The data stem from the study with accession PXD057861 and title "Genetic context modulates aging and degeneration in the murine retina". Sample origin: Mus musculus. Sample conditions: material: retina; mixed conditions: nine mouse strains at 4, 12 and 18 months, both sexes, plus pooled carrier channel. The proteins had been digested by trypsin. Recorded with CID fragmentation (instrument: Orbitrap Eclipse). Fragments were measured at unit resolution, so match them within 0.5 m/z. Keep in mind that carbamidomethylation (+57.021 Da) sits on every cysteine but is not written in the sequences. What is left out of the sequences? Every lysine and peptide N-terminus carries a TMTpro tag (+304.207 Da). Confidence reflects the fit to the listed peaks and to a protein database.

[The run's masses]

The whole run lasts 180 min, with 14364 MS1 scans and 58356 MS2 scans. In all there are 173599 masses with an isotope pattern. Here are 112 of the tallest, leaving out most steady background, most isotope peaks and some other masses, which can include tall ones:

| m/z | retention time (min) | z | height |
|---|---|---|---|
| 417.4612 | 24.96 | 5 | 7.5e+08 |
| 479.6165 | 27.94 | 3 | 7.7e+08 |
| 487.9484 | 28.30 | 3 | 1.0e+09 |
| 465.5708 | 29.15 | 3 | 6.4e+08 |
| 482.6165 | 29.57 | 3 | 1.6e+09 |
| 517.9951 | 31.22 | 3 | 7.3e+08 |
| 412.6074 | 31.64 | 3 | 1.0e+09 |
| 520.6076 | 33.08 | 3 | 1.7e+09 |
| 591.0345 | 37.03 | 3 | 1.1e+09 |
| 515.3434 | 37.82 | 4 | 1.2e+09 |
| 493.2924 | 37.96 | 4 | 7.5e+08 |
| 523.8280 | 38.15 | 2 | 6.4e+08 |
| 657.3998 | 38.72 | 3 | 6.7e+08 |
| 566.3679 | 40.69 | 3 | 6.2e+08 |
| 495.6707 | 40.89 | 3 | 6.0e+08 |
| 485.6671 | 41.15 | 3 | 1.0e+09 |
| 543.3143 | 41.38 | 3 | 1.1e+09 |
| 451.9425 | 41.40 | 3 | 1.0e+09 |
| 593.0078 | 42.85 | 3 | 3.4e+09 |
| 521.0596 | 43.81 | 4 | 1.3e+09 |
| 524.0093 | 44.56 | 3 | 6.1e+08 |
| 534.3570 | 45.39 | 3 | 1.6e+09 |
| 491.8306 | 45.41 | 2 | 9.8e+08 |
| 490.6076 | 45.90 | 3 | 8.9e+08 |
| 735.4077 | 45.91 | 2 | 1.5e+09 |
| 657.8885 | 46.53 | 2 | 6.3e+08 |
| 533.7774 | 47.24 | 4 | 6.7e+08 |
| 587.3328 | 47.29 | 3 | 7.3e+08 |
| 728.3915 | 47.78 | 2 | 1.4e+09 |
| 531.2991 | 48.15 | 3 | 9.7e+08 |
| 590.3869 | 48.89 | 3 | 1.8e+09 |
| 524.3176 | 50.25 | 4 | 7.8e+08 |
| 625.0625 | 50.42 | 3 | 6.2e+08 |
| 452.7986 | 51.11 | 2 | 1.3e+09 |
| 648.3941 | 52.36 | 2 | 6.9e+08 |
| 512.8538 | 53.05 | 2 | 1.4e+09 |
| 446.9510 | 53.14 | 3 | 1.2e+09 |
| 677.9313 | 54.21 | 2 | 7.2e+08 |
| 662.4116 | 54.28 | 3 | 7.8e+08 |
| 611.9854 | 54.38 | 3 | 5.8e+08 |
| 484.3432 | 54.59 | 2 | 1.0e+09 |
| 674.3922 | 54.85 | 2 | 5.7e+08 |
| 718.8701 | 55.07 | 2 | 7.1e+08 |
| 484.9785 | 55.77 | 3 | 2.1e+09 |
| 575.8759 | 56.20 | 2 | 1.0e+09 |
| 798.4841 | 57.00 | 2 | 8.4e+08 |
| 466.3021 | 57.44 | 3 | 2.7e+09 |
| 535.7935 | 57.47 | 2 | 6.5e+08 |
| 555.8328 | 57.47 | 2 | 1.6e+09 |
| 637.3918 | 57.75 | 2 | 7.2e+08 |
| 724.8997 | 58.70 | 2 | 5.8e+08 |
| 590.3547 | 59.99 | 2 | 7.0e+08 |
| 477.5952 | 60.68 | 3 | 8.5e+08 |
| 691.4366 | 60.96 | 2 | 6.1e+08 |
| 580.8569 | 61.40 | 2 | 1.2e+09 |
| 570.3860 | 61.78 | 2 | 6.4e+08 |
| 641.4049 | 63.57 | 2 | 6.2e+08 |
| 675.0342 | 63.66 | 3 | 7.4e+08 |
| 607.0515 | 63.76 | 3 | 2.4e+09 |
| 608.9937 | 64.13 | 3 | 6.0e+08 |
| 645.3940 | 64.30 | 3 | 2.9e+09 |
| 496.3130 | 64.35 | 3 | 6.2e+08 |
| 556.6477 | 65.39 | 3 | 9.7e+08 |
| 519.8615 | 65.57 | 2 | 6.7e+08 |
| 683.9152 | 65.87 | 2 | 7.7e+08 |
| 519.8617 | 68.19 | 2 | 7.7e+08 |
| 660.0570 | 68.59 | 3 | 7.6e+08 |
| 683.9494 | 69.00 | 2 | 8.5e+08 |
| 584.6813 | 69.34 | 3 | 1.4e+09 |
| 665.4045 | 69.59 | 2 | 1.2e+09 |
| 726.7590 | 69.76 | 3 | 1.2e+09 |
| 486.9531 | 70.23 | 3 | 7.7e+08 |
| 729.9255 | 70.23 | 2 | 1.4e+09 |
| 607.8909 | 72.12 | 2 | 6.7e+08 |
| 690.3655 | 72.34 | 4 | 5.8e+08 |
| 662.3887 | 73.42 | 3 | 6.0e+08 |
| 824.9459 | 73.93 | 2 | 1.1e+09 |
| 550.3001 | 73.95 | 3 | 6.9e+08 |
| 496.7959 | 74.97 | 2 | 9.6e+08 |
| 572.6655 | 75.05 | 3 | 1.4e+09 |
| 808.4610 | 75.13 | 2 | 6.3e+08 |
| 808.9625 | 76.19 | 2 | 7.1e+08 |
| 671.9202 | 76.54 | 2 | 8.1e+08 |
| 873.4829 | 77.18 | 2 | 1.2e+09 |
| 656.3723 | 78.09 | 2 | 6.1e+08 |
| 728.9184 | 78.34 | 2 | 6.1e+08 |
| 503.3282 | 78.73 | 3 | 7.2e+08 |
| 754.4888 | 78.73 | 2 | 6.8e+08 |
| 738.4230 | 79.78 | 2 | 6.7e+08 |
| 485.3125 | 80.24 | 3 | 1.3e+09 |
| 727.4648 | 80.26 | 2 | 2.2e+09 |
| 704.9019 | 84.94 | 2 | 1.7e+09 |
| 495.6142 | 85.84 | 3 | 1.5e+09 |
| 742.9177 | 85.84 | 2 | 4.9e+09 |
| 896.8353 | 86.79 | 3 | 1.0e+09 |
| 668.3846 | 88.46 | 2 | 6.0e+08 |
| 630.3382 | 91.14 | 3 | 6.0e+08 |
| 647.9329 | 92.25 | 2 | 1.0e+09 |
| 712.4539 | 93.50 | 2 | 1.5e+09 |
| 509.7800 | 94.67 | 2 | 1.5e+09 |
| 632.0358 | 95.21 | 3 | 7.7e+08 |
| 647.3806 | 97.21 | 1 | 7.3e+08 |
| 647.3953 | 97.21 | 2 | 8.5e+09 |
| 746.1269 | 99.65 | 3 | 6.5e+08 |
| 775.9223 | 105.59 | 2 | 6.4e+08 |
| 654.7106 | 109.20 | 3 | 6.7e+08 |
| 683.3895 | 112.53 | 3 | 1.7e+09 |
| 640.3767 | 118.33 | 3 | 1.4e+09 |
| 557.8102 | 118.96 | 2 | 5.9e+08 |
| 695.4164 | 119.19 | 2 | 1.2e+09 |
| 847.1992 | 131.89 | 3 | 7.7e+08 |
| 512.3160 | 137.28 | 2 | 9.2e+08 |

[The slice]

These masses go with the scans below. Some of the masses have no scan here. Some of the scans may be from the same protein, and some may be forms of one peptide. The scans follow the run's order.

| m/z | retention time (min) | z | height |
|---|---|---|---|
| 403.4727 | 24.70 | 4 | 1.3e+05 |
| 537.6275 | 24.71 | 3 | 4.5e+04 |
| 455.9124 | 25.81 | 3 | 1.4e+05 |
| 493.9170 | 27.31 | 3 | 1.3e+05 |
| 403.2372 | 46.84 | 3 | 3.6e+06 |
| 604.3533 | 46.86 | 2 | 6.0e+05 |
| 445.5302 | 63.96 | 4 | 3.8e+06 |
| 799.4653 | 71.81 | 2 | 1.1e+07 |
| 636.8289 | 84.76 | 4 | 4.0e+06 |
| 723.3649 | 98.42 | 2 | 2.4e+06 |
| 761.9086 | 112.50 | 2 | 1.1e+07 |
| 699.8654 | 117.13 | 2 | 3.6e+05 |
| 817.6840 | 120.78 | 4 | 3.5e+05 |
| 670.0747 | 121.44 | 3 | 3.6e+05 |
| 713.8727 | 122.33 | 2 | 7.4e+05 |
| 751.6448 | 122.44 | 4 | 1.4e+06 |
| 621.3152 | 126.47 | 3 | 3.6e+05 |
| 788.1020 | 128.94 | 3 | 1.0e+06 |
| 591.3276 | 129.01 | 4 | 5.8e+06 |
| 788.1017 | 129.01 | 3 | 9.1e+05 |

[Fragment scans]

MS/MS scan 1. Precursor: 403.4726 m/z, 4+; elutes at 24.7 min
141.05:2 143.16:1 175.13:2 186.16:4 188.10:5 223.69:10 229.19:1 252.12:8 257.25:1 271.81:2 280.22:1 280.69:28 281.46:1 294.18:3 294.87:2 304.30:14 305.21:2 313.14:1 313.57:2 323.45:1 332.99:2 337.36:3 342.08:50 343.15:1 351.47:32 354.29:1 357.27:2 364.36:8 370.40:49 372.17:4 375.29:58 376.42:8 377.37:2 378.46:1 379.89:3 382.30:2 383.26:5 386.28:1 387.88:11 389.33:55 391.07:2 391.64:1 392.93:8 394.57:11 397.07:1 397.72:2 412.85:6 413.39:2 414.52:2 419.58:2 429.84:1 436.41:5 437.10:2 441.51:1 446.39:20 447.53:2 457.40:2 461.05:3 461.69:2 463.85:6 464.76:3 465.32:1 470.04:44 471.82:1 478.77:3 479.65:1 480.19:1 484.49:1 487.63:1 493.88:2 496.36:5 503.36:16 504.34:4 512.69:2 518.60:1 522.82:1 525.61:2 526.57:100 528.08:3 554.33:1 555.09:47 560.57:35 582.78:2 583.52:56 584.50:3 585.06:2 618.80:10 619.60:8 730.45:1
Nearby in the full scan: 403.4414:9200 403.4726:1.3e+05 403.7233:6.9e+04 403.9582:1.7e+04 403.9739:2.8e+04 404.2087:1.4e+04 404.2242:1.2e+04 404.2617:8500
Fragment assignments: 526.57 [b7++] | 375.29 [y3] | 583.52 [b9++] | 389.33 [b9+++] | 370.40 [b8+++] | 555.09 [b8++] | 470.04 [b6++] | 560.57 [y6] | 351.47 [b7+++] | 280.69 [y6++] | 446.39 [y4] | 503.36 [y5] | 304.30 [y2] | 223.69 [y4++] | 618.80 [b10++] | 376.42 [y3 M+1] | 392.93 [b4++] | 504.34 [y5 M+1] | 337.36 [y7++] | 478.77 [y10++] | 447.53 [y4 M+1]
First choice: GRHEPGLGGAAER
Assignment confidence: confident, 99%
Protein: Telomeric repeat-binding factor 2 (Terf2, O35144)

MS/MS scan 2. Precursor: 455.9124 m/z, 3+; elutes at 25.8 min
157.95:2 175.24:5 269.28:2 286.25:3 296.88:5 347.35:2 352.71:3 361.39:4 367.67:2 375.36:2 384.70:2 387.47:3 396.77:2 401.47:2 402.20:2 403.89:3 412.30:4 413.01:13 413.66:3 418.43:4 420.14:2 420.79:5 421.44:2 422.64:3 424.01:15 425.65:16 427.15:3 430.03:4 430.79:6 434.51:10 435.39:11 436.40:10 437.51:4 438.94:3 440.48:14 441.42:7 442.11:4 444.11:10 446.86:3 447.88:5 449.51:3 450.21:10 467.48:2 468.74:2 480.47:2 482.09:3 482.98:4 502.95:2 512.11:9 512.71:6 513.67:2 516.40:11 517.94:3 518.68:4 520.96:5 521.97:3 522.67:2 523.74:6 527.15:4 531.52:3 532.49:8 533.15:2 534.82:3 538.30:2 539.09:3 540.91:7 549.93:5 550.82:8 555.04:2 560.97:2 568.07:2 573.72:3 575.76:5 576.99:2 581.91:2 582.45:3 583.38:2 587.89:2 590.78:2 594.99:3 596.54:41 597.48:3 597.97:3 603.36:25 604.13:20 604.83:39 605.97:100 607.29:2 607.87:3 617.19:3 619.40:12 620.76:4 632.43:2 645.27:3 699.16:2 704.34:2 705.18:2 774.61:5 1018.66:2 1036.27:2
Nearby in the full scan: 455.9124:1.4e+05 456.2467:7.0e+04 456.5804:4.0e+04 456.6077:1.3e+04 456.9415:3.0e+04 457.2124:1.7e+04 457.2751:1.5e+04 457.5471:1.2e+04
Fragment assignments: 596.54 [b7++] | 425.65 [b4++] | 516.40 [y4] | 450.21 [precursor-H2O+++] | 175.24 [y1] | 645.27 [y5]
First choice: MREENVQR
Assignment confidence: confident, 99%
Protein: Protein BEX1 (Bex1, Q9R224) (or a close relative)

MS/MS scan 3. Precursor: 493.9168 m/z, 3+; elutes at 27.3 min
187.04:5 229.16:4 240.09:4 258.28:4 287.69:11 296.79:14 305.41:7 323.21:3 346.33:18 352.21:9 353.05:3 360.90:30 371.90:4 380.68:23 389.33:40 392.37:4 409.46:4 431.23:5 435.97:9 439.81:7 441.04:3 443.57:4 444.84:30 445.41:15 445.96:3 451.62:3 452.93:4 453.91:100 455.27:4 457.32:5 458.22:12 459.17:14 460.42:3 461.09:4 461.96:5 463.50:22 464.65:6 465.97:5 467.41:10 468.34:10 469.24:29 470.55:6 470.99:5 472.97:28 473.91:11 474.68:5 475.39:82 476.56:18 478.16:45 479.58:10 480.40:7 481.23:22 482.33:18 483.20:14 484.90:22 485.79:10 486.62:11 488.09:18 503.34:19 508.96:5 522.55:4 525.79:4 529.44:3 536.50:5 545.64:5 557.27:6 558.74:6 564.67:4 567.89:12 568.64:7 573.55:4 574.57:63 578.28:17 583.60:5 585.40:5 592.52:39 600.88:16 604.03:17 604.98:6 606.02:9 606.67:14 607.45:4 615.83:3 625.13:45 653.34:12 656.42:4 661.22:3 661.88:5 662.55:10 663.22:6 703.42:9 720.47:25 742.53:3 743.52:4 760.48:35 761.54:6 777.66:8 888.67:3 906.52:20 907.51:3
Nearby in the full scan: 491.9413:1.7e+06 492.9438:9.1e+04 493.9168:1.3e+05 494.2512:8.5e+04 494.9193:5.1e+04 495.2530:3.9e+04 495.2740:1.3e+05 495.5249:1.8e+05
Fragment assignments: 453.91 [b6++] | 475.39 [y4] | 574.57 [y5] | 625.13 [b9++] | 389.33 [b5++] | 592.52 [b3] | 760.48 [y7] | 360.90 [b4++] | 444.84 [y8++ or b6-H2O++] | 720.47 [b4] | 380.68 [y7++ or b5-H2O++] | 463.50 [b2] | 906.52 [b6] | 503.34 [b7++] | 346.33 [y3] | 488.09 [precursor-H2O+++] | 476.56 [y4 M+1] | 653.34 [b10++] | 567.89 [b8++] | 287.69 [y5++] | 703.42 [y6] | 352.21 [y6++] | 777.66 [b5] | 464.65 [b2 M+1] | 761.54 [y7 M+1] | 392.37 [b1] | 907.51 [b6 M+1]
First choice: SAEQGEVENGR
Assignment confidence: confident, 99%
Protein: Trafficking protein particle complex subunit 6B (Trappc6b, Q9D289)

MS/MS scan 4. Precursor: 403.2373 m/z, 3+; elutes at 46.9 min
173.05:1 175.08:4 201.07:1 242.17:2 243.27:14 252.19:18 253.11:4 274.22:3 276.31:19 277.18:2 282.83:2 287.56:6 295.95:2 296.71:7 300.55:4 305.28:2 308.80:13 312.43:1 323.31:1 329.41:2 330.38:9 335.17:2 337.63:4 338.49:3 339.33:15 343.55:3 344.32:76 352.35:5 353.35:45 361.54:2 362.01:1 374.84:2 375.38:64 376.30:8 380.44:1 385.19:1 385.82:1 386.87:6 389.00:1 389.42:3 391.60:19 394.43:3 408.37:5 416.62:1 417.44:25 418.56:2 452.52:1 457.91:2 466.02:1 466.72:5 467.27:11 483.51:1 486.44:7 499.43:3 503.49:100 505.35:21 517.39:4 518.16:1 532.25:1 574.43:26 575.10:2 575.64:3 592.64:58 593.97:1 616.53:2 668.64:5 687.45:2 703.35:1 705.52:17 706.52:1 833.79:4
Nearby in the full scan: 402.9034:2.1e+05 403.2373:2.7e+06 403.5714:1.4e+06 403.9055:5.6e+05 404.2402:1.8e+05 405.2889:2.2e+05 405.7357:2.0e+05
Fragment assignments: 503.49 [y4] | 344.32 [b4-H2O++] | 375.38 [y3] | 592.64 [b3] | 353.35 [b4++] | 574.43 [b3-H2O] | 505.35 [b2] | 276.31 [y2] | 252.19 [y4++] | 705.52 [b4] | 243.27 [y4-H2O++] | 308.80 [y5++] | 486.44 [y4-NH3] | 352.35 [y6++] | 517.39 [b7++] | 833.79 [b5] | 616.53 [y5] | 706.52 [b4 M+1]
First choice: AESLQVTR
Assignment confidence: confident, 99%
Protein: Vesicle-fusing ATPase (Nsf, P46460)

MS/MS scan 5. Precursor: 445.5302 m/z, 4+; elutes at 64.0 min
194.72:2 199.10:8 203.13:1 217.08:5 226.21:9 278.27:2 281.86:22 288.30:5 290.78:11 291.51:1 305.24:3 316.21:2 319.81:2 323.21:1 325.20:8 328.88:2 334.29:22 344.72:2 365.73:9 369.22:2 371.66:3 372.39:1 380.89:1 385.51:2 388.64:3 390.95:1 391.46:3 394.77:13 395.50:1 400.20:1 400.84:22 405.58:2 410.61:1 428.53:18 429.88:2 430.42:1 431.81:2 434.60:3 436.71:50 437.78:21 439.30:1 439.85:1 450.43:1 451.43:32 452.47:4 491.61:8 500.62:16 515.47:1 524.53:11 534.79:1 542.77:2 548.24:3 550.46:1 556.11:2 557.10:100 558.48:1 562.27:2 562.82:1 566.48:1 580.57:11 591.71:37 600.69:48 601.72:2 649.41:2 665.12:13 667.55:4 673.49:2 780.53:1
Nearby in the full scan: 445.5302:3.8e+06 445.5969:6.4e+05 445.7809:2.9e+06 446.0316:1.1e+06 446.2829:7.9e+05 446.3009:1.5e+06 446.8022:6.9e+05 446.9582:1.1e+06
Fragment assignments: 557.10 [b7++] | 600.69 [b8++] | 591.71 [b8-H2O++] | 451.43 [y1] | 334.29 [y3++] | 500.62 [b6++] | 665.12 [b9++] | 580.57 [y2] | 290.78 [y2++] | 226.21 [y1++] | 491.61 [b6-H2O++] | 452.47 [y1 M+1] | 667.55 [y3] | 649.41 [y3-H2O]
First choice: LNRPLTLSEK
Assignment confidence: probable, 95%
Protein: Aconitate hydratase, mitochondrial (Aco2, Q99KI0)

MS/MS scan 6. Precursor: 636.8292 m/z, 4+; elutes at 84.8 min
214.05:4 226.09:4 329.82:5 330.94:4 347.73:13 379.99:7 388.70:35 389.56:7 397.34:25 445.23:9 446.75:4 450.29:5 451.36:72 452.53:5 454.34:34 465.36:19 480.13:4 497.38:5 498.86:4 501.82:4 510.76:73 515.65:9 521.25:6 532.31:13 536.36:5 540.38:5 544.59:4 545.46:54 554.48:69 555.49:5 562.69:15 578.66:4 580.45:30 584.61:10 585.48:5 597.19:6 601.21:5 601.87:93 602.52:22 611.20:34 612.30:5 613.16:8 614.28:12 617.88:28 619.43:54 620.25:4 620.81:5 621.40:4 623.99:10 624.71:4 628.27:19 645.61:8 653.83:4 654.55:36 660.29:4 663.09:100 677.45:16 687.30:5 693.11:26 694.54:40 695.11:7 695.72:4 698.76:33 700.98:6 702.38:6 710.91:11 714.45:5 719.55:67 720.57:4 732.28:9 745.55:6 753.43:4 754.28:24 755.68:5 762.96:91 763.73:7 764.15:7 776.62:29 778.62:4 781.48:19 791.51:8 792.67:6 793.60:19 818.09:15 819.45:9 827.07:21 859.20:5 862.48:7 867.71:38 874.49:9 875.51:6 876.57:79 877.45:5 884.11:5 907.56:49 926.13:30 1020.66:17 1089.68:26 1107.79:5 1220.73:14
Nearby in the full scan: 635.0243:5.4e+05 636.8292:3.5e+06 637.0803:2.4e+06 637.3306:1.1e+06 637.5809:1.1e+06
Fragment assignments: 663.09 [y9++] | 601.87 [b8-H2O++] | 762.96 [y11++] | 876.57 [b13++] | 451.36 [y1] | 719.55 [y10++] | 619.43 [y8++] | 907.56 [b5] | 694.54 [y3] | 867.71 [b13-H2O++] | 654.55 [b9++] | 611.20 [b8++] | 580.45 [y2] | 926.13 [b14++] | 1089.68 [b7-H2O] | 397.34 [y4++] | 827.07 [b12++] | 793.60 [y4] | 465.36 [b1] | 1020.66 [b6] | 677.45 [y3-NH3] | 818.09 [b12-H2O++] | 1220.73 [b8] | 347.73 [y3++] | 819.45 [y12++] | 645.61 [b9-H2O++] | 791.51 [b11++] | 884.11 [y13++] | 1107.79 [b7] | 452.53 [y1 M+1] | 778.62 [b4]
First choice: CPTDELSLSNCAVVNEK
Assignment confidence: confident, 99%
Protein: Vesicle-fusing ATPase (Nsf, P46460)

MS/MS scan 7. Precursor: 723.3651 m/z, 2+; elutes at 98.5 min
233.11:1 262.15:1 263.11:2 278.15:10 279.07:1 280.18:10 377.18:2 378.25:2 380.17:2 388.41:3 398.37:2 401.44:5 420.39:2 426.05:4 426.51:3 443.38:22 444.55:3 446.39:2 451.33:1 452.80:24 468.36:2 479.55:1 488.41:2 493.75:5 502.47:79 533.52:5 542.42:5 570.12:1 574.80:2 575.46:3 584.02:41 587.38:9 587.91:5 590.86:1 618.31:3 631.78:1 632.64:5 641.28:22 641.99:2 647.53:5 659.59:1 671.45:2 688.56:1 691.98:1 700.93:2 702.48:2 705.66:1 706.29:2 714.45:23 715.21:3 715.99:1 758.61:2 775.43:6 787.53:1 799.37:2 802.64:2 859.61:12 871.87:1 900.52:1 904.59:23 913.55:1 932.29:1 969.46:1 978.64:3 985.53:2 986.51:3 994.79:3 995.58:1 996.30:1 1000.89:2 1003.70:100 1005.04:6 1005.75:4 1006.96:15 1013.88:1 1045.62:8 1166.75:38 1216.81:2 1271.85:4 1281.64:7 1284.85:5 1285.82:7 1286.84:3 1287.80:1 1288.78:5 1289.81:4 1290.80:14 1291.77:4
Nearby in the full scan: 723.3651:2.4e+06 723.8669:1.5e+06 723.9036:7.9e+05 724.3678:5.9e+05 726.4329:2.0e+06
Fragment assignments: 1003.70 [b6] | 1166.75 [b7] | 904.59 [b5] | 714.45 [precursor-H2O++] | 443.38 [y3] | 280.18 [y2] | 775.43 [b4] | 533.52 [b2] | 542.42 [y4] | 647.53 [b3] | 444.55 [y3 M+1] | 986.51 [b6-NH3]
First choice: DINQEVYNF
Assignment confidence: confident, 99%
Protein: Aconitate hydratase, mitochondrial (Aco2, Q99KI0)

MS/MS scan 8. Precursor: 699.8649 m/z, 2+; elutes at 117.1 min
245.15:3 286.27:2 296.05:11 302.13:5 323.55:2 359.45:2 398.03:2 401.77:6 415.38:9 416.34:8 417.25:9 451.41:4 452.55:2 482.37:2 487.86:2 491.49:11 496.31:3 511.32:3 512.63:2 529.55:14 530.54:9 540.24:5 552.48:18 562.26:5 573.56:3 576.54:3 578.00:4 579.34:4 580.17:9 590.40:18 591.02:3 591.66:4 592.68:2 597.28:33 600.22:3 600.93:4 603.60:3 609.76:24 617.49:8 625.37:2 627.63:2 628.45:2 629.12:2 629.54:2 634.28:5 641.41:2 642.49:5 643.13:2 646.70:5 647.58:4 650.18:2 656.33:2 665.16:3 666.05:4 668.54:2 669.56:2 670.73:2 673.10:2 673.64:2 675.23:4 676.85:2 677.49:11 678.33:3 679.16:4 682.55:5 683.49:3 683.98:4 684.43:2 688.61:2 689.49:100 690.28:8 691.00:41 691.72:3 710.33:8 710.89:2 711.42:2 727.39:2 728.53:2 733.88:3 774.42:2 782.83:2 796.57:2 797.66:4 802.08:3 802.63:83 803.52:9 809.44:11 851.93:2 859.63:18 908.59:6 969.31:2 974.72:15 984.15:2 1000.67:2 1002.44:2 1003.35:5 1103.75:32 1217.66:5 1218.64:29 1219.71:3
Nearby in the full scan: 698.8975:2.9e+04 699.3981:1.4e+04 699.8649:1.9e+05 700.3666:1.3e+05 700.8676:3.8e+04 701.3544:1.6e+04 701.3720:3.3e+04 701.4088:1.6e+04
Fragment assignments: 689.49 [b3] | 802.63 [b4] | 691.00 [precursor-H2O++] | 597.28 [y5] | 1103.75 [b7] | 590.40 [b2] | 859.63 [b5] | 974.72 [b6] | 491.49 [b1] | 809.44 [y7] | 296.05 [y2] | 580.17 [y5-NH3] | 803.52 [b4 M+1] | 710.33 [y6] | 908.59 [y8] | 1217.66 [b8] | 540.24 [y4] | 579.34 [y5-H2O]
First choice: WVVIGDENY
Assignment confidence: confident, 99%
Protein: Aconitate hydratase, mitochondrial (Aco2, Q99KI0)

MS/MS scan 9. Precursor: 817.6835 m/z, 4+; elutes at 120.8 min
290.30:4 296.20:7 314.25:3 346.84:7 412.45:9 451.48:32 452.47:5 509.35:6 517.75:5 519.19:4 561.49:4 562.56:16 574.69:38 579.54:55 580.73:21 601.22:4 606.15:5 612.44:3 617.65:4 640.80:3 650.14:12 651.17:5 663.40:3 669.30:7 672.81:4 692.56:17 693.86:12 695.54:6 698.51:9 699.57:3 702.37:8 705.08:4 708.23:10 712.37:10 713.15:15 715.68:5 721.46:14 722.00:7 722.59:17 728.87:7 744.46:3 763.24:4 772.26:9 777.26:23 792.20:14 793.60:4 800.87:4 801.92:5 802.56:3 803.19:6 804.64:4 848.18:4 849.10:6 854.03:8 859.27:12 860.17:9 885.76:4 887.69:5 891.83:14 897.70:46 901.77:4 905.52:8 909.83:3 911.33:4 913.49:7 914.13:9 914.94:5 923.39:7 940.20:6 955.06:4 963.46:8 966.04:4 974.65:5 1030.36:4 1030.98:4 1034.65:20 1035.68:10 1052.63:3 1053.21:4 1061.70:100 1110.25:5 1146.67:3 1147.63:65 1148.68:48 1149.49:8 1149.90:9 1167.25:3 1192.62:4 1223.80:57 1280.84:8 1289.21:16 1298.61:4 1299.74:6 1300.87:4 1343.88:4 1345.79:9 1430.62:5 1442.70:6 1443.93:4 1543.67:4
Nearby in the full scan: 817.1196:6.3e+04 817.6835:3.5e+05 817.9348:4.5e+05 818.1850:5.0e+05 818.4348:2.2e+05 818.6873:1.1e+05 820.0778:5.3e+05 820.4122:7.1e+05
Fragment assignments: 1147.63 [b8] | 579.54 [y2] | 1148.68 [b8 M+1] | 574.69 [b8++] | 451.48 [y1] | 777.26 [y11++] | 580.73 [y2 M+1] | 1034.65 [b7] | 692.56 [y3] | 562.56 [y2-NH3] | 721.46 [b4] | 1035.68 [b7 M+1] | 712.37 [y10++] | 412.45 [y4++] | 963.46 [y14++] | 452.47 [y1 M+1] | 1343.88 [b10] | 561.49 [y2-H2O]
First choice: LTSDPTDIPVVCLESDNGNIMIQK
Assignment confidence: confident, 99%
Protein: Ragulator complex protein LAMTOR5 (Lamtor5, Q9D1L9)

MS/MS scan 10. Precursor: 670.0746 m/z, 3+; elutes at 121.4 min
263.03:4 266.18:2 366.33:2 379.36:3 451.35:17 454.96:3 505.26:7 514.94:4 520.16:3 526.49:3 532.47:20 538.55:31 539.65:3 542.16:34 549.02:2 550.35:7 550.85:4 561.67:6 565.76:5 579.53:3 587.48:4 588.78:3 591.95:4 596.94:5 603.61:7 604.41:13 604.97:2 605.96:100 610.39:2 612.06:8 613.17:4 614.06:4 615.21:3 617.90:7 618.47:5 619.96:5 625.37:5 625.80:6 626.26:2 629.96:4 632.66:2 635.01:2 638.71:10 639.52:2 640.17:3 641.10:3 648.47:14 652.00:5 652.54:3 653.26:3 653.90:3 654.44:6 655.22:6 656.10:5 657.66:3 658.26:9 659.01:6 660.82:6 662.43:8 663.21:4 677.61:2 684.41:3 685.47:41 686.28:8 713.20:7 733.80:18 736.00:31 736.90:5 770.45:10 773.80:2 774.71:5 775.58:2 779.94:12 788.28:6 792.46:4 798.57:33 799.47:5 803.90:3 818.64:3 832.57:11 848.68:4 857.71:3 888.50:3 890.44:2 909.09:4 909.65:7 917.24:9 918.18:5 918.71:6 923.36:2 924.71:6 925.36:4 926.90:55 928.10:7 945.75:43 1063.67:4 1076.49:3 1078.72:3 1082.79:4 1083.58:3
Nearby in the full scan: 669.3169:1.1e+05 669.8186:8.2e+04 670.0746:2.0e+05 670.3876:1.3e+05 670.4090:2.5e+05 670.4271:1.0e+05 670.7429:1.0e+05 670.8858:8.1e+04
Fragment assignments: 605.96 [b8++] | 926.90 [y5] | 945.75 [b6] | 685.47 [y3] | 542.16 [b7++] | 798.57 [y4] | 736.00 [b10++] | 538.55 [y2] | 532.47 [y6++] | 451.35 [y1] | 779.94 [b11++] | 832.57 [b5] | 770.45 [b11-H2O++] | 638.71 [y8++] | 686.28 [y3 M+1] | 799.47 [y4 M+1] | 618.47 [b3] | 1063.67 [y6] | 1082.79 [b7] | 539.65 [y2 M+1]
First choice: VTLDVLHQIFSK
Assignment confidence: confident, 99%
Protein: Polypyrimidine tract-binding protein 2 (Ptbp2, Q91Z31) (or a close relative)

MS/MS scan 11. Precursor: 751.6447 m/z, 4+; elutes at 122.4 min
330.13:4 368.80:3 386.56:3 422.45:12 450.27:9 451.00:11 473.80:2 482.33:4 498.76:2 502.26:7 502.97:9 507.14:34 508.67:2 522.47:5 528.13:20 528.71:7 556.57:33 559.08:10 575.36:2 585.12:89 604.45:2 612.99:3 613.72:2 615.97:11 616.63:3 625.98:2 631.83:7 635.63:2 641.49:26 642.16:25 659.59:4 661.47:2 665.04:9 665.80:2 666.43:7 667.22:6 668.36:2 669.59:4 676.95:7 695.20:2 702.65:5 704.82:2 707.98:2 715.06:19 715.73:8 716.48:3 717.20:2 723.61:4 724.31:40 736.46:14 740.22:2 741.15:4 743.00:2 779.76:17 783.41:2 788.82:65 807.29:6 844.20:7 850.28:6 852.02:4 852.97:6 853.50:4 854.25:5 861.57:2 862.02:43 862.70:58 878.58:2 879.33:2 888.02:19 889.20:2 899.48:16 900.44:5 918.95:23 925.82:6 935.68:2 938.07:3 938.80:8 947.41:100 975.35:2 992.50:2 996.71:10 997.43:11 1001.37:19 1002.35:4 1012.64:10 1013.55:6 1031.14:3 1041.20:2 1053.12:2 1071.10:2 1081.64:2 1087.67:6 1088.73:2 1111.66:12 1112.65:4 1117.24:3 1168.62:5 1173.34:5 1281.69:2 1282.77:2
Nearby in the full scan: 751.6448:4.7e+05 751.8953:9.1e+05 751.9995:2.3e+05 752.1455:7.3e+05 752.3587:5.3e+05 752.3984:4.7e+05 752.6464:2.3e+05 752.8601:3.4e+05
Fragment assignments: 947.41 [y14++] | 585.12 [b8++] | 788.82 [y11++] | 862.02 [y12++] | 724.31 [y10++] | 556.57 [b7++] | 641.49 [y3-H2O or b9++] | 918.95 [y13++] | 715.06 [b10++ or y10-H2O++] | 1001.37 [b15++] | 779.76 [b11++ or y11-H2O++] | 899.48 [b5] | 736.46 [b4] | 1111.66 [b7] | 422.45 [y5++] | 615.97 [y8++] | 1012.64 [b6] | 996.71 [y15++] | 559.08 [y7++] | 665.04 [y15+++] | 450.27 [b5++] | 1013.55 [b6 M+1] | 900.44 [b5 M+1] | 1168.62 [b8] | 522.47 [y2] | 1112.65 [b7 M+1] | 659.59 [y3] | 1053.12 [y16++]
First choice: ACEAYLVGLFEDTNLCAIHAK
Assignment confidence: confident, 99%
Protein: Histone H3.1 (H3c1, P68433)

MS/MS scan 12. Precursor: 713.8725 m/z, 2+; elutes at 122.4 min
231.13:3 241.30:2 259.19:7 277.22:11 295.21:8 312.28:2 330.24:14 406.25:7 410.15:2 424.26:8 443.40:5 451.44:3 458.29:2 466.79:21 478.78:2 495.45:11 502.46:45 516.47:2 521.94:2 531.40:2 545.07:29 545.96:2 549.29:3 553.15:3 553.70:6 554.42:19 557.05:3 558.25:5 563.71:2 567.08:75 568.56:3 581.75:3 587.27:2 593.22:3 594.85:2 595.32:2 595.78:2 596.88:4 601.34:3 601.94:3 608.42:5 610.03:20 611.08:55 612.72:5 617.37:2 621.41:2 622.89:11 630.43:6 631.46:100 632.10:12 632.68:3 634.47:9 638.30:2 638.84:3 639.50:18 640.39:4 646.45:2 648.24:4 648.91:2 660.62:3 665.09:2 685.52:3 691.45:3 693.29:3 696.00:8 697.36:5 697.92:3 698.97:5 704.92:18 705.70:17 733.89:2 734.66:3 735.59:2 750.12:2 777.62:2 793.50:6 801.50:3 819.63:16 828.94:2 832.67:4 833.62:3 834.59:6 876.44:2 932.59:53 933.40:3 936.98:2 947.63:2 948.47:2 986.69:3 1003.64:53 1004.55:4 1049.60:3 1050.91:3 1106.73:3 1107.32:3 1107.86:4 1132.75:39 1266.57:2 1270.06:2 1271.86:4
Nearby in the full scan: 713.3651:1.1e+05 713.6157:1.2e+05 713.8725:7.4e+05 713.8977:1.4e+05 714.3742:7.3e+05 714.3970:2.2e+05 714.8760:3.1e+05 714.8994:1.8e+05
Fragment assignments: 1003.64 [b7] | 932.59 [b6] | 1132.75 [b8] | 704.92 [precursor-H2O++] | 819.63 [b5] | 277.22 [y2-H2O] | 495.45 [y4] | 634.47 [b3] | 295.21 [y2] | 424.26 [y3] | 793.50 [y7] | 608.42 [y5] | 986.69 [b7-NH3] | 933.40 [b6 M+1] | 801.50 [b5-H2O]
First choice: TDIANLAEEF
Assignment confidence: confident, 99%
Protein: Aconitate hydratase, mitochondrial (Aco2, Q99KI0)

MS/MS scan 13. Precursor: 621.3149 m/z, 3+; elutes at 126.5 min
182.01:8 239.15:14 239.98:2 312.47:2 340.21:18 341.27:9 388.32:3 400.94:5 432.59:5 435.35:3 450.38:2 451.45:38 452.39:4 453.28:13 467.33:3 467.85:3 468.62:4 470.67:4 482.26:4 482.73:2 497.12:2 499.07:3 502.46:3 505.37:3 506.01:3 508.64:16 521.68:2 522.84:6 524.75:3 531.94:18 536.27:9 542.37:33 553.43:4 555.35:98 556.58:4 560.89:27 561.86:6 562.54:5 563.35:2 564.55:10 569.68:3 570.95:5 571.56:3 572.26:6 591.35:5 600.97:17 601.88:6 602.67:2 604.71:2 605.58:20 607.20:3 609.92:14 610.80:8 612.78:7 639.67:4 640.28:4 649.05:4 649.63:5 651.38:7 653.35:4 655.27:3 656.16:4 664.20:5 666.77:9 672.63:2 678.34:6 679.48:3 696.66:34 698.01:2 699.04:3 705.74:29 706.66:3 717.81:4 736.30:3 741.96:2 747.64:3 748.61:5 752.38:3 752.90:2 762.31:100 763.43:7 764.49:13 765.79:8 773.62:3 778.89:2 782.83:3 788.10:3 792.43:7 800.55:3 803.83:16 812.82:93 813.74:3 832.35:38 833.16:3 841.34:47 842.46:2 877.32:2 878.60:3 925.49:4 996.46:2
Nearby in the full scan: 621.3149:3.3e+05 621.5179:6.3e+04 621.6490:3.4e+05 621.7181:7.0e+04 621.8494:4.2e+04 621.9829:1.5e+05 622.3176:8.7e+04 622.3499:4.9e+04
Fragment assignments: 762.31 [b11++] | 812.82 [b12++] | 841.34 [b13++] | 696.66 [b10-H2O++] | 705.74 [b10++] | 605.58 [b8++] | 531.94 [b7++] | 340.21 [y3] | 239.15 [y2] | 453.28 [y4] | 182.01 [y1] | 653.35 [y6]
First choice: HGGEDYVFSLLTGY
Assignment confidence: confident, 99%
Protein: Cytochrome c1, heme protein, mitochondrial (Cyc1, Q9D0M3)

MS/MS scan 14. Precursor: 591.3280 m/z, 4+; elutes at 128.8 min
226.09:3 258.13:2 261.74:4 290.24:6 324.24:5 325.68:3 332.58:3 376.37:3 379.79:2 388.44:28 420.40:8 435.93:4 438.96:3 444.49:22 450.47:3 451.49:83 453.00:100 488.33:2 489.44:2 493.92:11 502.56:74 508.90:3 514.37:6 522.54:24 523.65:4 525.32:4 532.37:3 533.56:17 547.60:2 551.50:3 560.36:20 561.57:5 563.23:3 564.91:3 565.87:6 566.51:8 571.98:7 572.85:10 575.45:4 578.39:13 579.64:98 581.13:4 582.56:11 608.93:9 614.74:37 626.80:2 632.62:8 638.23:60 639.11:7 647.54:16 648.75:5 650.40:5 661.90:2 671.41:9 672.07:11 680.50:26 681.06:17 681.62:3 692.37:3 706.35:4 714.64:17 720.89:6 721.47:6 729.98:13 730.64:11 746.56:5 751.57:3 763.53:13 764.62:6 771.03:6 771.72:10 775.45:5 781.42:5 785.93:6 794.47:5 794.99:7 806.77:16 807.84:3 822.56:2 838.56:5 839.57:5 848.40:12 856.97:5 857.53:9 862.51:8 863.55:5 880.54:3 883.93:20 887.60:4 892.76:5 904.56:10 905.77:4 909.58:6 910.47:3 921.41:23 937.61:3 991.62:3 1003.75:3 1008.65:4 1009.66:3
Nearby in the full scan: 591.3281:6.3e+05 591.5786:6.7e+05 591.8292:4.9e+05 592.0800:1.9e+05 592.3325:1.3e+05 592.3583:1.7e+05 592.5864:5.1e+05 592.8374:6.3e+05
Compared with scan 7, the neutral mass is about 916.57 Da heavier. Shared peaks include scan 7's b2, b3, b5 and b6.
Fragment assignments: 453.00 [b5++] | 579.64 [y3] | 451.49 [y1] | 502.56 [b6++] | 388.44 [b4++] | 680.50 [y10++] | 522.54 [y2] | 921.41 [b14++] | 533.56 [b2] | 714.64 [b9++] | 806.77 [b11++] | 647.54 [b3] | 729.98 [y11++] | 904.56 [b5] | 420.40 [b1] | 523.65 [y2 M+1] | 887.60 [b5-NH3] | 751.57 [y5] | 1003.75 [b6] | 822.56 [y6]
First choice: DINQEVYNFLATAGAK
Assignment confidence: confident, 99%
Protein: Aconitate hydratase, mitochondrial (Aco2, Q99KI0)

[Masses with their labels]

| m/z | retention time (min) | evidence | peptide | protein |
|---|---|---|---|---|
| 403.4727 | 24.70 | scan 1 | GRHEPGLGGAAER | Terf2 |
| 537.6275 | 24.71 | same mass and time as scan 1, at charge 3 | GRHEPGLGGAAER | Terf2 |
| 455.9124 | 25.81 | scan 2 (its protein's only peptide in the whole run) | MREENVQR | Bex1 (or a close relative) (rests on one peptide) |
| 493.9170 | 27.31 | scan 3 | SAEQGEVENGR | Trappc6b |
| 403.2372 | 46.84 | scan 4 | AESLQVTR | Nsf |
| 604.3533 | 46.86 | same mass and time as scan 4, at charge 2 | AESLQVTR | Nsf |
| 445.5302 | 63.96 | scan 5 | LNRPLTLSEK | Aco2 |
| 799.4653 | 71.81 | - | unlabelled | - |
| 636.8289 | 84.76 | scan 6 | CPTDELSLSNCAVVNEK | Nsf |
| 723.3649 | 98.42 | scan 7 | DINQEVYNF | Aco2 |
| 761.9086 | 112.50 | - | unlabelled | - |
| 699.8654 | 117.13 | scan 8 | WVVIGDENY | Aco2 |
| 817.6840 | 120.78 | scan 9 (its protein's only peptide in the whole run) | LTSDPTDIPVVCLESDNGNIMIQK | Lamtor5 (rests on one peptide) |
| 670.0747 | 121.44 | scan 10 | VTLDVLHQIFSK | Ptbp2 (or a close relative) |
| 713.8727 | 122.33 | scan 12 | TDIANLAEEF | Aco2 |
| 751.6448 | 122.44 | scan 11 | ACEAYLVGLFEDTNLCAIHAK | H3c1 |
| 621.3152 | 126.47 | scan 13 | HGGEDYVFSLLTGY | Cyc1 |
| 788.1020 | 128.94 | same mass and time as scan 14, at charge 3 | DINQEVYNFLATAGAK | Aco2 |
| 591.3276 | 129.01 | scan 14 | DINQEVYNFLATAGAK | Aco2 |
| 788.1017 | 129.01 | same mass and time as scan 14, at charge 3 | DINQEVYNFLATAGAK | Aco2 |

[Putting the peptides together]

- Scans 4 and 6: 2 peptides of Vesicle-fusing ATPase (Nsf, P46460). These scans cover residues 11-27 and 470-477 of its 744 residues.
- Scans 5, 7, 8, 12 and 14: 5 peptides of Aconitate hydratase, mitochondrial (Aco2, Q99KI0). These scans cover residues 59-68, 145-160, 313-322 and 657-665 of its 780 residues.